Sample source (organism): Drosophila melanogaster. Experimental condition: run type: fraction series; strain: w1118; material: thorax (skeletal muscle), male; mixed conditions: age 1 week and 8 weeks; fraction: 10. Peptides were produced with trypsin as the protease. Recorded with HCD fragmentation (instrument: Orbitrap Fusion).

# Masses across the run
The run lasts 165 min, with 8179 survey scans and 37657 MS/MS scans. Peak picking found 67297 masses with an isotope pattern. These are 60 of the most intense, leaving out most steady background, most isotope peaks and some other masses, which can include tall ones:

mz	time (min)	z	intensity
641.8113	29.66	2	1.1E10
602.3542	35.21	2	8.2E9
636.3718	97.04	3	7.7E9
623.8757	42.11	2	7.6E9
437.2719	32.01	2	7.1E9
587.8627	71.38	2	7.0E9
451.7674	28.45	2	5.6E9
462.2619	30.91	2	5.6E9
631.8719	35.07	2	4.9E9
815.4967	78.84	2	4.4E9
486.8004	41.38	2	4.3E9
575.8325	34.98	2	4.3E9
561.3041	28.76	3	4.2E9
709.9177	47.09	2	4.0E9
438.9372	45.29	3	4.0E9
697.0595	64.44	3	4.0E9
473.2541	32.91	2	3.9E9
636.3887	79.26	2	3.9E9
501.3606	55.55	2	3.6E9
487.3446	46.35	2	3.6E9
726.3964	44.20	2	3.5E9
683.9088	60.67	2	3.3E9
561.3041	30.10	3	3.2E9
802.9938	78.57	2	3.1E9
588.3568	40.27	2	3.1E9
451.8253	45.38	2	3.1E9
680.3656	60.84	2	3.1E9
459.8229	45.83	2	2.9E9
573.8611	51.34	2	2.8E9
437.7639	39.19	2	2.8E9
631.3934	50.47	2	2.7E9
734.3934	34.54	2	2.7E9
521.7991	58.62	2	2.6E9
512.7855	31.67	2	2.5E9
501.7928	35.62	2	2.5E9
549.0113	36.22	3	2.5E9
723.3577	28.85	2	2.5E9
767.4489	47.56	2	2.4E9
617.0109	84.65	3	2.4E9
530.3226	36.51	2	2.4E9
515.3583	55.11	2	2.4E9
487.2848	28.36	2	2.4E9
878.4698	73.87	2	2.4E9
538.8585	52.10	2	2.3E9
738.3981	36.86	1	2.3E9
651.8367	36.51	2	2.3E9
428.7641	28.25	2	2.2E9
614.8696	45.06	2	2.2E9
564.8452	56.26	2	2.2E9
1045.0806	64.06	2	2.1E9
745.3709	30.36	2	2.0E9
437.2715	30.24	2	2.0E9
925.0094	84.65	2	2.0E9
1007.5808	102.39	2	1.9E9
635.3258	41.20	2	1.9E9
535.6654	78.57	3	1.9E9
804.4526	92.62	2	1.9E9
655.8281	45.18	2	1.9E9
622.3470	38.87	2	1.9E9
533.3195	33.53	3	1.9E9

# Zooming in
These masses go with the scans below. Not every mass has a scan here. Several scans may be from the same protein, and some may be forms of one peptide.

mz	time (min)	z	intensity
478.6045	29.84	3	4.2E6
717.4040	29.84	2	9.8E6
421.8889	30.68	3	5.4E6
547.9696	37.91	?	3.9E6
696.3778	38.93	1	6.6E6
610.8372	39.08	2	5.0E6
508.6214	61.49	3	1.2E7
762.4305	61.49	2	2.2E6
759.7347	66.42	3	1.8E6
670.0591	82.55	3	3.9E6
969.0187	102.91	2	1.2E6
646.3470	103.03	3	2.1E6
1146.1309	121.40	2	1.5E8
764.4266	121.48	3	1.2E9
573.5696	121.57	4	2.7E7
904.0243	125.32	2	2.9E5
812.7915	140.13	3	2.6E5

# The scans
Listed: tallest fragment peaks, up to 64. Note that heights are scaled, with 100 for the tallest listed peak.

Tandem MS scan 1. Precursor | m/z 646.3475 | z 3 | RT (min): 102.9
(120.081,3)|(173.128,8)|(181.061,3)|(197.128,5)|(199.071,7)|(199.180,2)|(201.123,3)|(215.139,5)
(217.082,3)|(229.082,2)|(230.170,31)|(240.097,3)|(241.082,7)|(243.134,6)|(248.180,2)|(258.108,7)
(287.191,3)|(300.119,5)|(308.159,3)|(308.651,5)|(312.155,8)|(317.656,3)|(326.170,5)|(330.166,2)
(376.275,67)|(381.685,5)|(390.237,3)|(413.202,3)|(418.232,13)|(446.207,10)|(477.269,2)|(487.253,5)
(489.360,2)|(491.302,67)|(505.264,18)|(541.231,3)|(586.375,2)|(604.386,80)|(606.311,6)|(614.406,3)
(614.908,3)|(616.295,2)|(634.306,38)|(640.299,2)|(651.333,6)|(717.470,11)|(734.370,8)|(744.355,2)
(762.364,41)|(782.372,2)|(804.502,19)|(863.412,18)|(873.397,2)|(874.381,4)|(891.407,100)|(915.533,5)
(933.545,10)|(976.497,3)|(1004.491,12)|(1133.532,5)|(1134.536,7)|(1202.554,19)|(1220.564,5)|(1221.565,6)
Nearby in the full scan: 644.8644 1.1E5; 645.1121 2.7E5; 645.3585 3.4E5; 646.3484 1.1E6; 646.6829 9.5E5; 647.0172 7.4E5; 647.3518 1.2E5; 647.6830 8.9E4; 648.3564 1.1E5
Candidates:
1) (+229.16)-GMSEQEIESILDK(+229.16), 99%
From: Cullin 3, isoform F (Cul3, Q8IP45)
Annotated peaks: 891.41 b6+, 604.39 y3+, 376.28 y1+, 491.30 y2+, 762.36 b5+, 634.31 b4+, 230.17 tag ion, 804.50 y5+, 1202.55 b9-H2O+, 505.26 b3+, 863.41 a6+, 418.23 b2+, 1004.49 b7+, 717.47 y4+, 933.55 y6+, 312.16 int IES-H2O, 173.13 int SI-CO, 734.37 a5+, 199.07 int SE-H2O, 258.11 int EQ, 1134.54 b8+ iso1, 606.31 a4+, 1221.57 b9+ iso1, 243.13 int EI, 215.14 int EI-CO, 1220.56 b9+, 1133.53 b8+, 915.53 y6-H2O+, 487.25 b3-H2O+, 874.38 b6-NH3+, 240.10 int EQ-H2O, 217.08 int SE, 976.50 a7+, 287.19 b1+, 390.24 a2+, 201.12 int SI, 616.30 b4-H2O+, 873.40 b6-H2O+, 330.17 int IES, 586.38 y3-H2O+, 477.27 a3+, 744.36 b5-H2O+

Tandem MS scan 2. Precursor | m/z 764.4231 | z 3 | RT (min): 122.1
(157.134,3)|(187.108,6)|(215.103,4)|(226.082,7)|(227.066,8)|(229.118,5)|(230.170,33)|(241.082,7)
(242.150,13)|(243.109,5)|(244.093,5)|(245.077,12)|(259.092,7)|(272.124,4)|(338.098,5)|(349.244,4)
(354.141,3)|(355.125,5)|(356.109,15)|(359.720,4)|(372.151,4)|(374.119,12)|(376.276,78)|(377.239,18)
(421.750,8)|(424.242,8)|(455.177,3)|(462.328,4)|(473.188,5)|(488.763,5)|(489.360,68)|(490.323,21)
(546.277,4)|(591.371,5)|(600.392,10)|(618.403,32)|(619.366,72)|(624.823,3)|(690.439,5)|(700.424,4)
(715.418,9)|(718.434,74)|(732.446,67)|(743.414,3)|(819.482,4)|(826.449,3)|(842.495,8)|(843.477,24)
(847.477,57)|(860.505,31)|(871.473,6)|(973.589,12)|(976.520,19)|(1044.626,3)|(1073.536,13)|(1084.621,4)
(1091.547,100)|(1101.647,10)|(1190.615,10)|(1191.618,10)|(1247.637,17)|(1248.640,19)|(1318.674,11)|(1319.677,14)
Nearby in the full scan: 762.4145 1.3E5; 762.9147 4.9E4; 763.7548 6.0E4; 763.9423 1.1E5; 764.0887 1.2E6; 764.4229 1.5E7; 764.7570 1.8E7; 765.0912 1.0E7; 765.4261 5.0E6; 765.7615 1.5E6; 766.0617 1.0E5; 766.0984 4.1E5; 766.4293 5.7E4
Candidates:
1) (+229.16)-FIEVEEDVGALQNELK(+229.16), 99%
From: RH03361p (TpnC4, Q8SZM6)
Annotated peaks: 1091.55 b7+, 376.28 y1+, 718.43 b4+, 619.37 b3+, 489.36 y2+, 732.45 y4+, 847.48 b5+, 230.17 tag ion, 618.40 y3+, 860.51 y5+, 843.48 y5-NH3+, 490.32 b2+, 1248.64 b9+ iso1, 976.52 b6+, 377.24 b1+, 1247.64 b9+, 356.11 int EED-H2O, 1319.68 b10+ iso1, 242.15 int LQ, 1073.54 b7-H2O+, 245.08 int ED, 374.12 int EED, 973.59 y6+, 1318.67 b10+, 1191.62 b8+ iso1, 600.39 y3-H2O+, 1190.62 b8+, 1101.65 y8+, 715.42 y4-NH3+, 227.07 int ED-H2O, 842.50 y5-H2O+, 421.75 y5-H2O++, 241.08 int EE-H2O, 226.08 int NE-H2O, 259.09 int EE, 187.11 int DV-CO, 690.44 a4+, 591.37 a3+, 243.11 int QN, 473.19 int VEED, 244.09 int NE, 229.12 int EV, 372.15 int QNE, 272.12 int DVG, 819.48 a5+, 349.24 a1+, 462.33 a2+, 700.42 b4-H2O+, 1084.62 y8-NH3+, 215.10 int DV, 354.14 int QNE-H2O, 1044.63 y7+

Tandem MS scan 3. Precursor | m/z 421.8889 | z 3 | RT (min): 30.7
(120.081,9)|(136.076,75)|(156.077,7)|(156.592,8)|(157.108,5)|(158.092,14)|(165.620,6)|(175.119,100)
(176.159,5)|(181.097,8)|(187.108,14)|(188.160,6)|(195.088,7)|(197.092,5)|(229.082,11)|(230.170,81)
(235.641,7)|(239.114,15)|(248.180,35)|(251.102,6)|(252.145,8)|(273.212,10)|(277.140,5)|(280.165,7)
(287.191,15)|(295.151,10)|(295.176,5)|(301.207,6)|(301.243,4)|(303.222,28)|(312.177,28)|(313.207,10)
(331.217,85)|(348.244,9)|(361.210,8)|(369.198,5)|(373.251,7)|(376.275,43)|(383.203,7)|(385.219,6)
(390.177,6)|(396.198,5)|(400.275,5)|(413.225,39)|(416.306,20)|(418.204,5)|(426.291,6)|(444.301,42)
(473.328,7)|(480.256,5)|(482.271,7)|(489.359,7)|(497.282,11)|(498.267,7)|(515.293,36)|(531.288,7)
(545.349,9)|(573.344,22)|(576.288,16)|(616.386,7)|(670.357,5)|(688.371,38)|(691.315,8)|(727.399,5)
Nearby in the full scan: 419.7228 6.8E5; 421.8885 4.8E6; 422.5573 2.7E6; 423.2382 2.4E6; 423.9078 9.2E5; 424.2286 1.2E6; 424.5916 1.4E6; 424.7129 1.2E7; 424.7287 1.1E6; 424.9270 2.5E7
Candidates:
1) (+229.16)-TIEDYTHR, 99%
From: Probable ATP-dependent RNA helicase DDX23 (Dmel\CG10333, Q9VJ74)
Annotated peaks: 175.12 y1+, 331.22 b1+, 230.17 tag ion, 136.08 imm. Y, 444.30 b2+, 413.23 y3+, 688.37 b4+, 303.22 a1+, 312.18 y2+, 573.34 b3+, 416.31 a2+, 576.29 y4+, 239.11 int TH, 158.09 y1-NH3+, 295.15 y2-NH3+, 545.35 a3+, 156.59 y2++, 691.32 y5+, 426.29 b2-H2O+, 670.36 b4-H2O+, 157.11 y1-H2O+, 396.20 y3-NH3+

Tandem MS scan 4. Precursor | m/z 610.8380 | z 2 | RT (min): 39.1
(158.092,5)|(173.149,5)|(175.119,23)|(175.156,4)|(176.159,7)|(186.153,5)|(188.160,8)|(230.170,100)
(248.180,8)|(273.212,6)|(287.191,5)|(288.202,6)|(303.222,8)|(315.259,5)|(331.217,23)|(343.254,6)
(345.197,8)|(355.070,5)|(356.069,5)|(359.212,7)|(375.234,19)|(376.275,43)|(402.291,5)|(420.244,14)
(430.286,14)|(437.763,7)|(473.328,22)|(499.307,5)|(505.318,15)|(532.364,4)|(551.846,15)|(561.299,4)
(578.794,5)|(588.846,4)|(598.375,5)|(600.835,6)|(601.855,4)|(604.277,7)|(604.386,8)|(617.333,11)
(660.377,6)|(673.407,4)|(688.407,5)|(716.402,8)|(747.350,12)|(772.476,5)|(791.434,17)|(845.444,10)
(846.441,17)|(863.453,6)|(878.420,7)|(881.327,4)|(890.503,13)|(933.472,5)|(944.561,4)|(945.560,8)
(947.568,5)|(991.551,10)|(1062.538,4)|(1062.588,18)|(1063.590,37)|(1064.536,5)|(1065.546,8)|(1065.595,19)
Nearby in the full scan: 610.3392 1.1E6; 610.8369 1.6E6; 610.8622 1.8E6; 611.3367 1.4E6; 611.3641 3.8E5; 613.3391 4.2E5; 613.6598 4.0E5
Candidates:
1) (+229.16)-LTSEADSLR, 90%
From: Toucan protein (toc, O46112)
Annotated peaks: 230.17 tag ion, 175.12 y1+, 375.23 y3+, 846.44 b6+, 878.42 y8+, 343.25 b1+, 660.38 b4+, 288.20 y2+, 315.26 a1+, 158.09 y1-NH3+, 933.47 b7+, 561.30 y5+

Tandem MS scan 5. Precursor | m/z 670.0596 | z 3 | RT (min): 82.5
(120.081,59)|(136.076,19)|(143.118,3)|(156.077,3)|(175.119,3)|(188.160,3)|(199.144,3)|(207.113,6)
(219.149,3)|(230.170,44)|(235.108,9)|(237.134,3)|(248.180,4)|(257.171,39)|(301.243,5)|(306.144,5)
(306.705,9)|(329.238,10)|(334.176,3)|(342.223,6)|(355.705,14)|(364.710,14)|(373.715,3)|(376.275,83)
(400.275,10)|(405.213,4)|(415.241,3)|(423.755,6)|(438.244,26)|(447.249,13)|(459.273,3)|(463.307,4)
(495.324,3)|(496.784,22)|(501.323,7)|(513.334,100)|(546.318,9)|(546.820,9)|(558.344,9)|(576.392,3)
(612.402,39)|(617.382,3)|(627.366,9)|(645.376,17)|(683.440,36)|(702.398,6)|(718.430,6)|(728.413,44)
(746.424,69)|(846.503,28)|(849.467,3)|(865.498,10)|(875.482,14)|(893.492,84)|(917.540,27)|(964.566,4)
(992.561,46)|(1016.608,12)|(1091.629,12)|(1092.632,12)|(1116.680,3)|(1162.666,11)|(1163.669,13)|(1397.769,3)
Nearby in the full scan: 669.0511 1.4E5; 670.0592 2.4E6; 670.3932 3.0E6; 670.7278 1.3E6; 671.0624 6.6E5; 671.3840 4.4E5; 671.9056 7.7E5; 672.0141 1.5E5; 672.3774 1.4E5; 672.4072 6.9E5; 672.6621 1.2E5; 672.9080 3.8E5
Candidates:
1) (+229.16)-VATGSTFVVAYAVHK(+229.16), 99%
From: RE41154p1 (Dmel\CG17508, A1Z6G4)
Annotated peaks: 513.33 y2+, 893.49 b7+, 376.28 y1+, 746.42 b6+, 120.08 imm. F, 992.56 b8+, 230.17 tag ion, 728.41 b6-H2O+, 612.40 y3+, 257.17 y2++, 683.44 y4+, 846.50 y5+, 917.54 y6+, 136.08 imm. Y, 645.38 b5+, 875.48 b7-H2O+, 1163.67 b10+ iso1, 1092.63 b9+ iso1, 1091.63 b9+, 1016.61 y7+, 1162.67 b10+, 329.24 b1+, 865.50 a7+, 400.28 b2+, 235.11 int AY, 558.34 b4+, 306.71 y3++, 627.37 b5-H2O+, 501.32 b3+, 342.22 y4++, 718.43 a6+, 207.11 int AY-CO, 423.76 y5++, 306.14 int AYA, 301.24 a1+, 964.57 a8+, 405.21 int VAYA, 237.13 int VH, 459.27 y6++, 334.18 int VAY, 617.38 a5+, 199.14 int VV, 415.24 y5-NH3++, 495.32 y2-H2O+

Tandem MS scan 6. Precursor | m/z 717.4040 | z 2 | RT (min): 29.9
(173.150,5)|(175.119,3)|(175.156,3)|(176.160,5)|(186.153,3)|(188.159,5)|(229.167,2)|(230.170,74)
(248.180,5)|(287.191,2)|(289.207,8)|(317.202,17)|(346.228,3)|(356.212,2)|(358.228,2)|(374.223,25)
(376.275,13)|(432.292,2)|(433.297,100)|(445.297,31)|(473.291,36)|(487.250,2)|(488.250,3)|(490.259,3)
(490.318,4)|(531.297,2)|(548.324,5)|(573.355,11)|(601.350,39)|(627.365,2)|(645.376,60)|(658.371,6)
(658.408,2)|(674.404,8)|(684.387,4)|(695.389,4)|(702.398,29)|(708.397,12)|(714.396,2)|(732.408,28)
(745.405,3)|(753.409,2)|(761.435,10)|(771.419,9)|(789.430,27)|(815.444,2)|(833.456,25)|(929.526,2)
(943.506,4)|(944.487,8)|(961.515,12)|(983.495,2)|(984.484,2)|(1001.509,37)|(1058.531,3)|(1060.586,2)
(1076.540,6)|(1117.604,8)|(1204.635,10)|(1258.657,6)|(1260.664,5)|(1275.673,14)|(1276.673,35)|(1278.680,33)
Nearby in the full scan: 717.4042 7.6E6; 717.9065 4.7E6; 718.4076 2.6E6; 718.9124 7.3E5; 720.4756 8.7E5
Candidates:
1) (+229.16)-SGVQTSPDGK(+229.16), 99%
From: Regulator of gene activity (Rga, Q94547)
Annotated peaks: 433.30 y2+, 230.17 tag ion, 645.38 y4+, 601.35 b4+, 1001.51 b8+, 473.29 b3+, 445.30 a3+, 702.40 b5+, 732.41 y5+, 789.43 b6+, 374.22 b2+, 833.46 y6+, 317.20 b1+, 376.28 y1+, 961.52 y7+, 708.40 parent-H2O++, 573.36 a4+, 761.44 a6+, 771.42 b6-H2O+, 944.49 y7-NH3+, 1117.60 y9+, 674.40 a5+, 289.21 a1+, 548.32 y3+, 684.39 b5-H2O+, 943.51 y7-H2O+, 346.23 a2+, 1058.53 b9+, 1060.59 y8+, 714.40 y5-H2O+, 984.48 b8-NH3+, 983.50 b8-H2O+, 531.30 y3-NH3+, 815.44 y6-H2O+, 627.37 y4-H2O+, 356.21 b2-H2O+

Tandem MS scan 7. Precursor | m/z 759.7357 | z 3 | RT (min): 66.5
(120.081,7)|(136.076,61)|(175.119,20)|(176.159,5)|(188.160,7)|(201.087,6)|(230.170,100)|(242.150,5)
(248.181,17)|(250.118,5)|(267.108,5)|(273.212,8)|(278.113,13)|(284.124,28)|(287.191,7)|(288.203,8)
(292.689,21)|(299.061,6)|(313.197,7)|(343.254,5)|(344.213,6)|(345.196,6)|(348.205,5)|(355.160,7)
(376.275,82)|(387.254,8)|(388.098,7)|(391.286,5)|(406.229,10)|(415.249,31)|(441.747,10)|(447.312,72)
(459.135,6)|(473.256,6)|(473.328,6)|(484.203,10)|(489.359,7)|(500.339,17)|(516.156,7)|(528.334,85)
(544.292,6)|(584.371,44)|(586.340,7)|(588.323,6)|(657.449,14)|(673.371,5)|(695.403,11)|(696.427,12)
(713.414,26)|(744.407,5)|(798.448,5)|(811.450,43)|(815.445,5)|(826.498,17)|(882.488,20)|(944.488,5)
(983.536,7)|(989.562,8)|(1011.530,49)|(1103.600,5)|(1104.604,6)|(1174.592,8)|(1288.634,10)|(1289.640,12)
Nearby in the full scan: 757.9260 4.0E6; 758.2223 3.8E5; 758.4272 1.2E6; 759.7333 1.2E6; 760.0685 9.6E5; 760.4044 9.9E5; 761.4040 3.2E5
Candidates:
1) (+229.16)-GQLPADAEYNYLEHAK(+229.16), 99%
From: Tyrosine-protein phosphatase (Ptpmeg, Q9W0R3)
Annotated peaks: 230.17 tag ion, 528.33 b3+, 376.28 y1+, 447.31 y2+, 136.08 imm. Y, 1011.53 b8+, 584.37 y3+, 811.45 b6+, 415.25 b2+, 284.12 int PAD, 713.41 y4+, 292.69 y3++, 882.49 b7+, 500.34 a3+, 826.50 y5+, 278.11 int YN, 1289.64 b10+ iso1, 696.43 b5+, 695.40 y4-H2O+, 484.20 int PADAE, 1288.63 b10+, 989.56 y6+, 387.25 a2+, 1174.59 b9+, 983.54 a8+, 355.16 int PADA, 287.19 b1+, 201.09 int AE, 1104.60 y7+ iso1, 250.12 int YN-CO, 348.21 y4-H2O++, 1103.60 y7+, 267.11 int EH, 242.15 int QL

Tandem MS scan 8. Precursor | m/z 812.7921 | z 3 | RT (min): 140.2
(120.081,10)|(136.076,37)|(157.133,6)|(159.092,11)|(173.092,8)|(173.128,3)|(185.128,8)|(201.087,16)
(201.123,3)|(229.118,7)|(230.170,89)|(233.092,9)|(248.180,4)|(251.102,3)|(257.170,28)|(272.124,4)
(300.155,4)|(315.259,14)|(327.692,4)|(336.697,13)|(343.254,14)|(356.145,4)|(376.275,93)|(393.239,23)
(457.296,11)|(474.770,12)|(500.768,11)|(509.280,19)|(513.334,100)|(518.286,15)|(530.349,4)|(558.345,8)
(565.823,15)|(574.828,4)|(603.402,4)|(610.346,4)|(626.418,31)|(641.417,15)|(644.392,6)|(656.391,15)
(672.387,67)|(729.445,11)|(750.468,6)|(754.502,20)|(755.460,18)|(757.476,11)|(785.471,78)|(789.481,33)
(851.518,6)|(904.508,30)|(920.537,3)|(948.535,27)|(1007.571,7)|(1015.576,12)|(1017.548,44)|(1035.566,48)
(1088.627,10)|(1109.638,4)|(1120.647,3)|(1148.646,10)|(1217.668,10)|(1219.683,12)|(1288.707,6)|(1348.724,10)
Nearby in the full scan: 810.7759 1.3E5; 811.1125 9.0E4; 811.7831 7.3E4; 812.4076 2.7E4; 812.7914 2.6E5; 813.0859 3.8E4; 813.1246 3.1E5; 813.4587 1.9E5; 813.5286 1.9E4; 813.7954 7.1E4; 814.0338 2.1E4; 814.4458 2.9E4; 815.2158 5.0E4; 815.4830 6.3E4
Candidates:
1) (+229.16)-INTNLYSLAEALDYLHK(+229.16), 99%
From: 28S rRNA (cytosine-C(5))-methyltransferase (Nsun5, Q9VDZ4)
Annotated peaks: 513.33 y2+, 376.28 y1+, 230.17 tag ion, 785.47 b5+, 672.39 b4+, 1035.57 b7+, 1017.55 b7-H2O+, 136.08 imm. Y, 789.48 y4+, 626.42 y3+, 904.51 y5+, 257.17 y2++, 948.54 b6+, 201.09 int AE, 343.25 b1+, 315.26 a1+, 1219.68 b9+, 757.48 a5+, 457.30 b2+, 1217.67 y8+, 1088.63 y7+, 1348.72 b10+, 1148.65 b8+, 233.09 int YS-H2O, 558.35 b3+, 185.13 int LA, 173.09 int AE-CO, 229.12 int LD, 1007.57 a7+, 157.13 int LA-CO, 1288.71 y9+, 644.39 a4+, 530.35 a3+, 300.16 int ALD, 272.12 int AEA, 920.54 a6+, 1120.65 a8+, 251.10 int YS, 173.13 int SL-CO, 201.12 int SL

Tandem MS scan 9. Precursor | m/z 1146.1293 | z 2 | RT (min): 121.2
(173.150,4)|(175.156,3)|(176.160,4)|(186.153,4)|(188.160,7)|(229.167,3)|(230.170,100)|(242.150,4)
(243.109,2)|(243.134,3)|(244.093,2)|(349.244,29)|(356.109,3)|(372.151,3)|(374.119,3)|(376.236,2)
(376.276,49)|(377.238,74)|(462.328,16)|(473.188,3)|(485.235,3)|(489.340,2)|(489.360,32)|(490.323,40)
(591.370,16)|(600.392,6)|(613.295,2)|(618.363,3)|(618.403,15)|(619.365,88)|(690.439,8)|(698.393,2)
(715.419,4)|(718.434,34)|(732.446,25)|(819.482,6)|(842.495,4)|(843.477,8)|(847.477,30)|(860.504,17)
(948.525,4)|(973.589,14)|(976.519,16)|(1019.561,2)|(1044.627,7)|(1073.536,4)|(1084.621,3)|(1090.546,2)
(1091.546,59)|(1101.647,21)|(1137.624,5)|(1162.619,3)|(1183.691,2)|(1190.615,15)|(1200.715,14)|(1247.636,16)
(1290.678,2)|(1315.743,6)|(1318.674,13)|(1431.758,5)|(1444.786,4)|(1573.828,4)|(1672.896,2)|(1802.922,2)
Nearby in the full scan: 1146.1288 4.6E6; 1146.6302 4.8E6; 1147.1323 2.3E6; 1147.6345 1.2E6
The same neutral mass as scan 2, at another charge. Recurring here: that scan's y1+, y2+, y3+, y4+, y5+, y6+, y7+ and y8+.
Candidates:
1) (+229.16)-FIEVEEDVGALQNELK(+229.16), 99%
From: RH03361p (TpnC4, Q8SZM6)
Annotated peaks: 230.17 tag ion, 619.37 b3+, 377.24 b1+, 1091.55 b7+, 376.28 y1+, 490.32 b2+, 718.43 b4+, 489.36 y2+, 847.48 b5+, 349.24 a1+, 732.45 y4+, 1101.65 y8+, 860.50 y5+, 1247.64 b9+, 591.37 a3+, 976.52 b6+, 462.33 a2+, 618.40 y3+, 1190.62 b8+, 973.59 y6+, 1200.72 y9+, 1318.67 b10+, 690.44 a4+, 843.48 y5-NH3+, 1044.63 y7+, 819.48 a5+, 600.39 y3-H2O+, 1315.74 y10+, 1431.76 b11+, 1137.62 parent-NH3++, 1444.79 y11+, 1573.83 y12+, 1073.54 b7-H2O+, 948.53 a6+, 842.50 y5-H2O+, 715.42 y4-NH3+, 242.15 int LQ, 1162.62 a8+, 243.13 int IE, 372.15 int QNE, 356.11 int EED-H2O, 374.12 int EED, 473.19 int VEED, 1084.62 y8-NH3+, 485.24 int LQNE, 1290.68 a10+, 243.11 int QN, 1672.90 y13+, 1183.69 y9-NH3+, 244.09 int NE

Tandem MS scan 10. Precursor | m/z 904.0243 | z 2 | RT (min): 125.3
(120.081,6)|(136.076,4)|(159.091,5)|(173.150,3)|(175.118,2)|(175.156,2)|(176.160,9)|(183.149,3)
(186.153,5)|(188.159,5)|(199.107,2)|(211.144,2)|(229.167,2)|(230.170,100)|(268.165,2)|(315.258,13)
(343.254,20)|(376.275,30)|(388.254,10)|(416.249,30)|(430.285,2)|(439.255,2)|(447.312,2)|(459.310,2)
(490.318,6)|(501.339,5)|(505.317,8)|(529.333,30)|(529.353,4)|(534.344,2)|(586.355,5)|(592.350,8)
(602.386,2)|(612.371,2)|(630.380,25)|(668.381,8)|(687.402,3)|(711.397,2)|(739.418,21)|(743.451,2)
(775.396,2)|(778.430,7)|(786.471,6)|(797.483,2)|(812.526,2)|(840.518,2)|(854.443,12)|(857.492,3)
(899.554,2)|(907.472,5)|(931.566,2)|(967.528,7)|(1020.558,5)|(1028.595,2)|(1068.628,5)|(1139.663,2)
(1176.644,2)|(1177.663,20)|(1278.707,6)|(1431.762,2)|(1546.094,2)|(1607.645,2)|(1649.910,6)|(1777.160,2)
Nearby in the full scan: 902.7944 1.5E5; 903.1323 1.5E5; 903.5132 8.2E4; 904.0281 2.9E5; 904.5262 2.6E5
Candidates:
1) (+229.16)-WLTPIIDAYEK(+229.16), 99%
From: RE24967p (CG3520, Q8MQP1)
Annotated peaks: 230.17 tag ion, 376.28 y1+, 529.33 b2+, 416.25 b1+, 630.38 b3+, 739.42 y4+, 1177.66 y8+, 854.44 y5+, 388.25 a1+, 668.38 y3+, 505.32 y2+, 967.53 y6+, 1278.71 y9+, 501.34 a2+, 159.09 imm. W, 1068.63 b7+, 136.08 imm. Y, 183.15 int PI-CO, 687.40 y10-H2O++, 1139.66 b8+, 602.39 a3+, 812.53 a5+, 840.52 b5+, 211.14 int PI, 612.37 b3-H2O+, 439.26 int PIID, 1431.76 b10+, 199.11 int TP

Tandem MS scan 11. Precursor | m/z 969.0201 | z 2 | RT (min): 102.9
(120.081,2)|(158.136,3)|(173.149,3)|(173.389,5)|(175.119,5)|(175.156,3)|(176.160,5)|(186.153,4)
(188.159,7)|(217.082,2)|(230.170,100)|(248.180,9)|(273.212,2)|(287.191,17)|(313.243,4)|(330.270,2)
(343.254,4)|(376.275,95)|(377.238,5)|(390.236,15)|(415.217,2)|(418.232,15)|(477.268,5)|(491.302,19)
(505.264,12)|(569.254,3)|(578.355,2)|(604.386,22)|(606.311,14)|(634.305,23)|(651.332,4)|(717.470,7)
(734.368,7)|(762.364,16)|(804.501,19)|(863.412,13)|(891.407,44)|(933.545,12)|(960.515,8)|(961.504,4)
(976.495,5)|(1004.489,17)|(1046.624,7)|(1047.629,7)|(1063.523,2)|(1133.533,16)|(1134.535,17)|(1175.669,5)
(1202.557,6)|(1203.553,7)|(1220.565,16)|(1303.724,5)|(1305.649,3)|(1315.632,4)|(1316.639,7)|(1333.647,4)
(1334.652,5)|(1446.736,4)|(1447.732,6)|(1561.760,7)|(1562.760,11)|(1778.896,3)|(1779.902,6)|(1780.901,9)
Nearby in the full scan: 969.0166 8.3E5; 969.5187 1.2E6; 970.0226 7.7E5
The same neutral mass as scan 1, at another charge and at about the same time. The peaks in common include that scan's b8+, b9+, y1+, y2+, y3+, y4+, y5+ and y6+.
Candidates:
1) (+229.16)-GMSEQEIESILDK(+229.16), 99%
From: Cullin 3, isoform F (Cul3, Q8IP45)
Annotated peaks: 230.17 tag ion, 376.28 y1+, 891.41 b6+, 634.31 b4+, 604.39 y3+, 491.30 y2+, 804.50 y5+, 287.19 b1+, 1134.54 b8+ iso1, 1004.49 b7+, 1220.57 b9+, 762.36 b5+, 1133.53 b8+, 390.24 a2+, 418.23 b2+, 606.31 a4+, 863.41 a6+, 933.55 y6+, 505.26 b3+, 1562.76 b12+ iso1, 1047.63 y7+ iso1, 717.47 y4+, 1046.62 y7+, 1203.55 b9-H2O+ iso1, 1561.76 b12+, 734.37 a5+, 1202.56 b9-H2O+, 1447.73 b11+ iso1, 477.27 a3+, 1334.65 b10+ iso1, 1175.67 y8+, 976.50 a7+, 1303.72 y9+, 1333.65 b10+, 1315.63 b10-H2O+, 1446.74 b11+, 1305.65 a10+, 217.08 int SE

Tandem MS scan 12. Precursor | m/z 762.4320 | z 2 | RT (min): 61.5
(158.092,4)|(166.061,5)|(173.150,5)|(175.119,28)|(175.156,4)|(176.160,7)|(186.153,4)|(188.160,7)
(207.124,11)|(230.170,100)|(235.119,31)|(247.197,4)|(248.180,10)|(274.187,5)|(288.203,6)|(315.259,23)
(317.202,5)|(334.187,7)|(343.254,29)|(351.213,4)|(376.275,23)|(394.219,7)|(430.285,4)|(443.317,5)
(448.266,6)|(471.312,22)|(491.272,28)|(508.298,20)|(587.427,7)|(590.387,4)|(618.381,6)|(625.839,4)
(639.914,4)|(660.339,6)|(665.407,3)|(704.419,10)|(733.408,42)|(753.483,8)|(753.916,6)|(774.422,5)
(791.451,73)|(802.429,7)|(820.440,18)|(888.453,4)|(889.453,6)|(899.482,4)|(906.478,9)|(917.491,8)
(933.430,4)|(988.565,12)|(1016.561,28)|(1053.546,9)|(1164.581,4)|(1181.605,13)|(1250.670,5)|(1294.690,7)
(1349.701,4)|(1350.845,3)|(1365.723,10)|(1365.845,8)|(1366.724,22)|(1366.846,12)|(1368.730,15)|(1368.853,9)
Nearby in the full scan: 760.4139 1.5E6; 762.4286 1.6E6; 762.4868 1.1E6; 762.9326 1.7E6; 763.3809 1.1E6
Candidates:
1) (+229.16)-LQFDSPVPHVR, 99%
From: Pyruvate kinase (Pyk, O62619)
Annotated peaks: 230.17 tag ion, 791.45 y7+, 733.41 b4+, 235.12 int PH, 343.25 b1+, 175.12 y1+, 1016.56 b7+, 491.27 y4-NH3+, 315.26 a1+, 471.31 b2+, 508.30 y4+, 820.44 b5+, 1181.61 y10+, 988.57 a7+, 207.12 int PH-CO, 704.42 y6+, 906.48 y8+, 1053.55 y9+, 917.49 b6+, 802.43 b5-H2O+, 394.22 y3-NH3+, 334.19 int VPH, 753.92 parent-NH3++, 618.38 b3+, 889.45 y8-NH3+, 774.42 y7-NH3+, 443.32 a2+, 1250.67 b9+, 274.19 y2+, 1164.58 y10-NH3+, 158.09 y1-NH3+, 625.84 b9++, 590.39 a3+, 899.48 b6-H2O+

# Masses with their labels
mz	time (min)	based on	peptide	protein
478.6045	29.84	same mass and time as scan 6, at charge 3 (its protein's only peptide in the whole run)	(+229.16)-SGVQTSPDGK(+229.16)	Rga (rests on one peptide)
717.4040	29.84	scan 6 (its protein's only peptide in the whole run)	(+229.16)-SGVQTSPDGK(+229.16)	Rga (rests on one peptide)
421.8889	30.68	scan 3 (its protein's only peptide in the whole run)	(+229.16)-TIEDYTHR	Probable ATP-dependent RNA helicase DDX23 (Q9VJ74) (rests on one peptide)
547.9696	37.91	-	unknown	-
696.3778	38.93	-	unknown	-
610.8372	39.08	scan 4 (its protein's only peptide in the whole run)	(+229.16)-LTSEADSLR	toc (rests on one peptide)
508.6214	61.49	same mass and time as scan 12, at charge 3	(+229.16)-LQFDSPVPHVR	Pyk
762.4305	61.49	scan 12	(+229.16)-LQFDSPVPHVR	Pyk
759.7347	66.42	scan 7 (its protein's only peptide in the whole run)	(+229.16)-GQLPADAEYNYLEHAK(+229.16)	Ptpmeg (rests on one peptide)
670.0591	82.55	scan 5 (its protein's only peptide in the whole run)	(+229.16)-VATGSTFVVAYAVHK(+229.16)	RE41154p1 (A1Z6G4) (rests on one peptide)
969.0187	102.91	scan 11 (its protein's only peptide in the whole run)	(+229.16)-GMSEQEIESILDK(+229.16)	Cul3 (rests on one peptide)
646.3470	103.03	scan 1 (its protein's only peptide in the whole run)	(+229.16)-GMSEQEIESILDK(+229.16)	Cul3 (rests on one peptide)
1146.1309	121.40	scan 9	(+229.16)-FIEVEEDVGALQNELK(+229.16)	TpnC4
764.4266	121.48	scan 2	(+229.16)-FIEVEEDVGALQNELK(+229.16)	TpnC4
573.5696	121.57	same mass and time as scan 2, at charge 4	(+229.16)-FIEVEEDVGALQNELK(+229.16)	TpnC4
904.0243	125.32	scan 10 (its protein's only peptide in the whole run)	(+229.16)-WLTPIIDAYEK(+229.16)	RE24967p (Q8MQP1) (rests on one peptide)
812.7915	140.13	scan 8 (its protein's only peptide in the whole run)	(+229.16)-INTNLYSLAEALDYLHK(+229.16)	Nsun5 (rests on one peptide)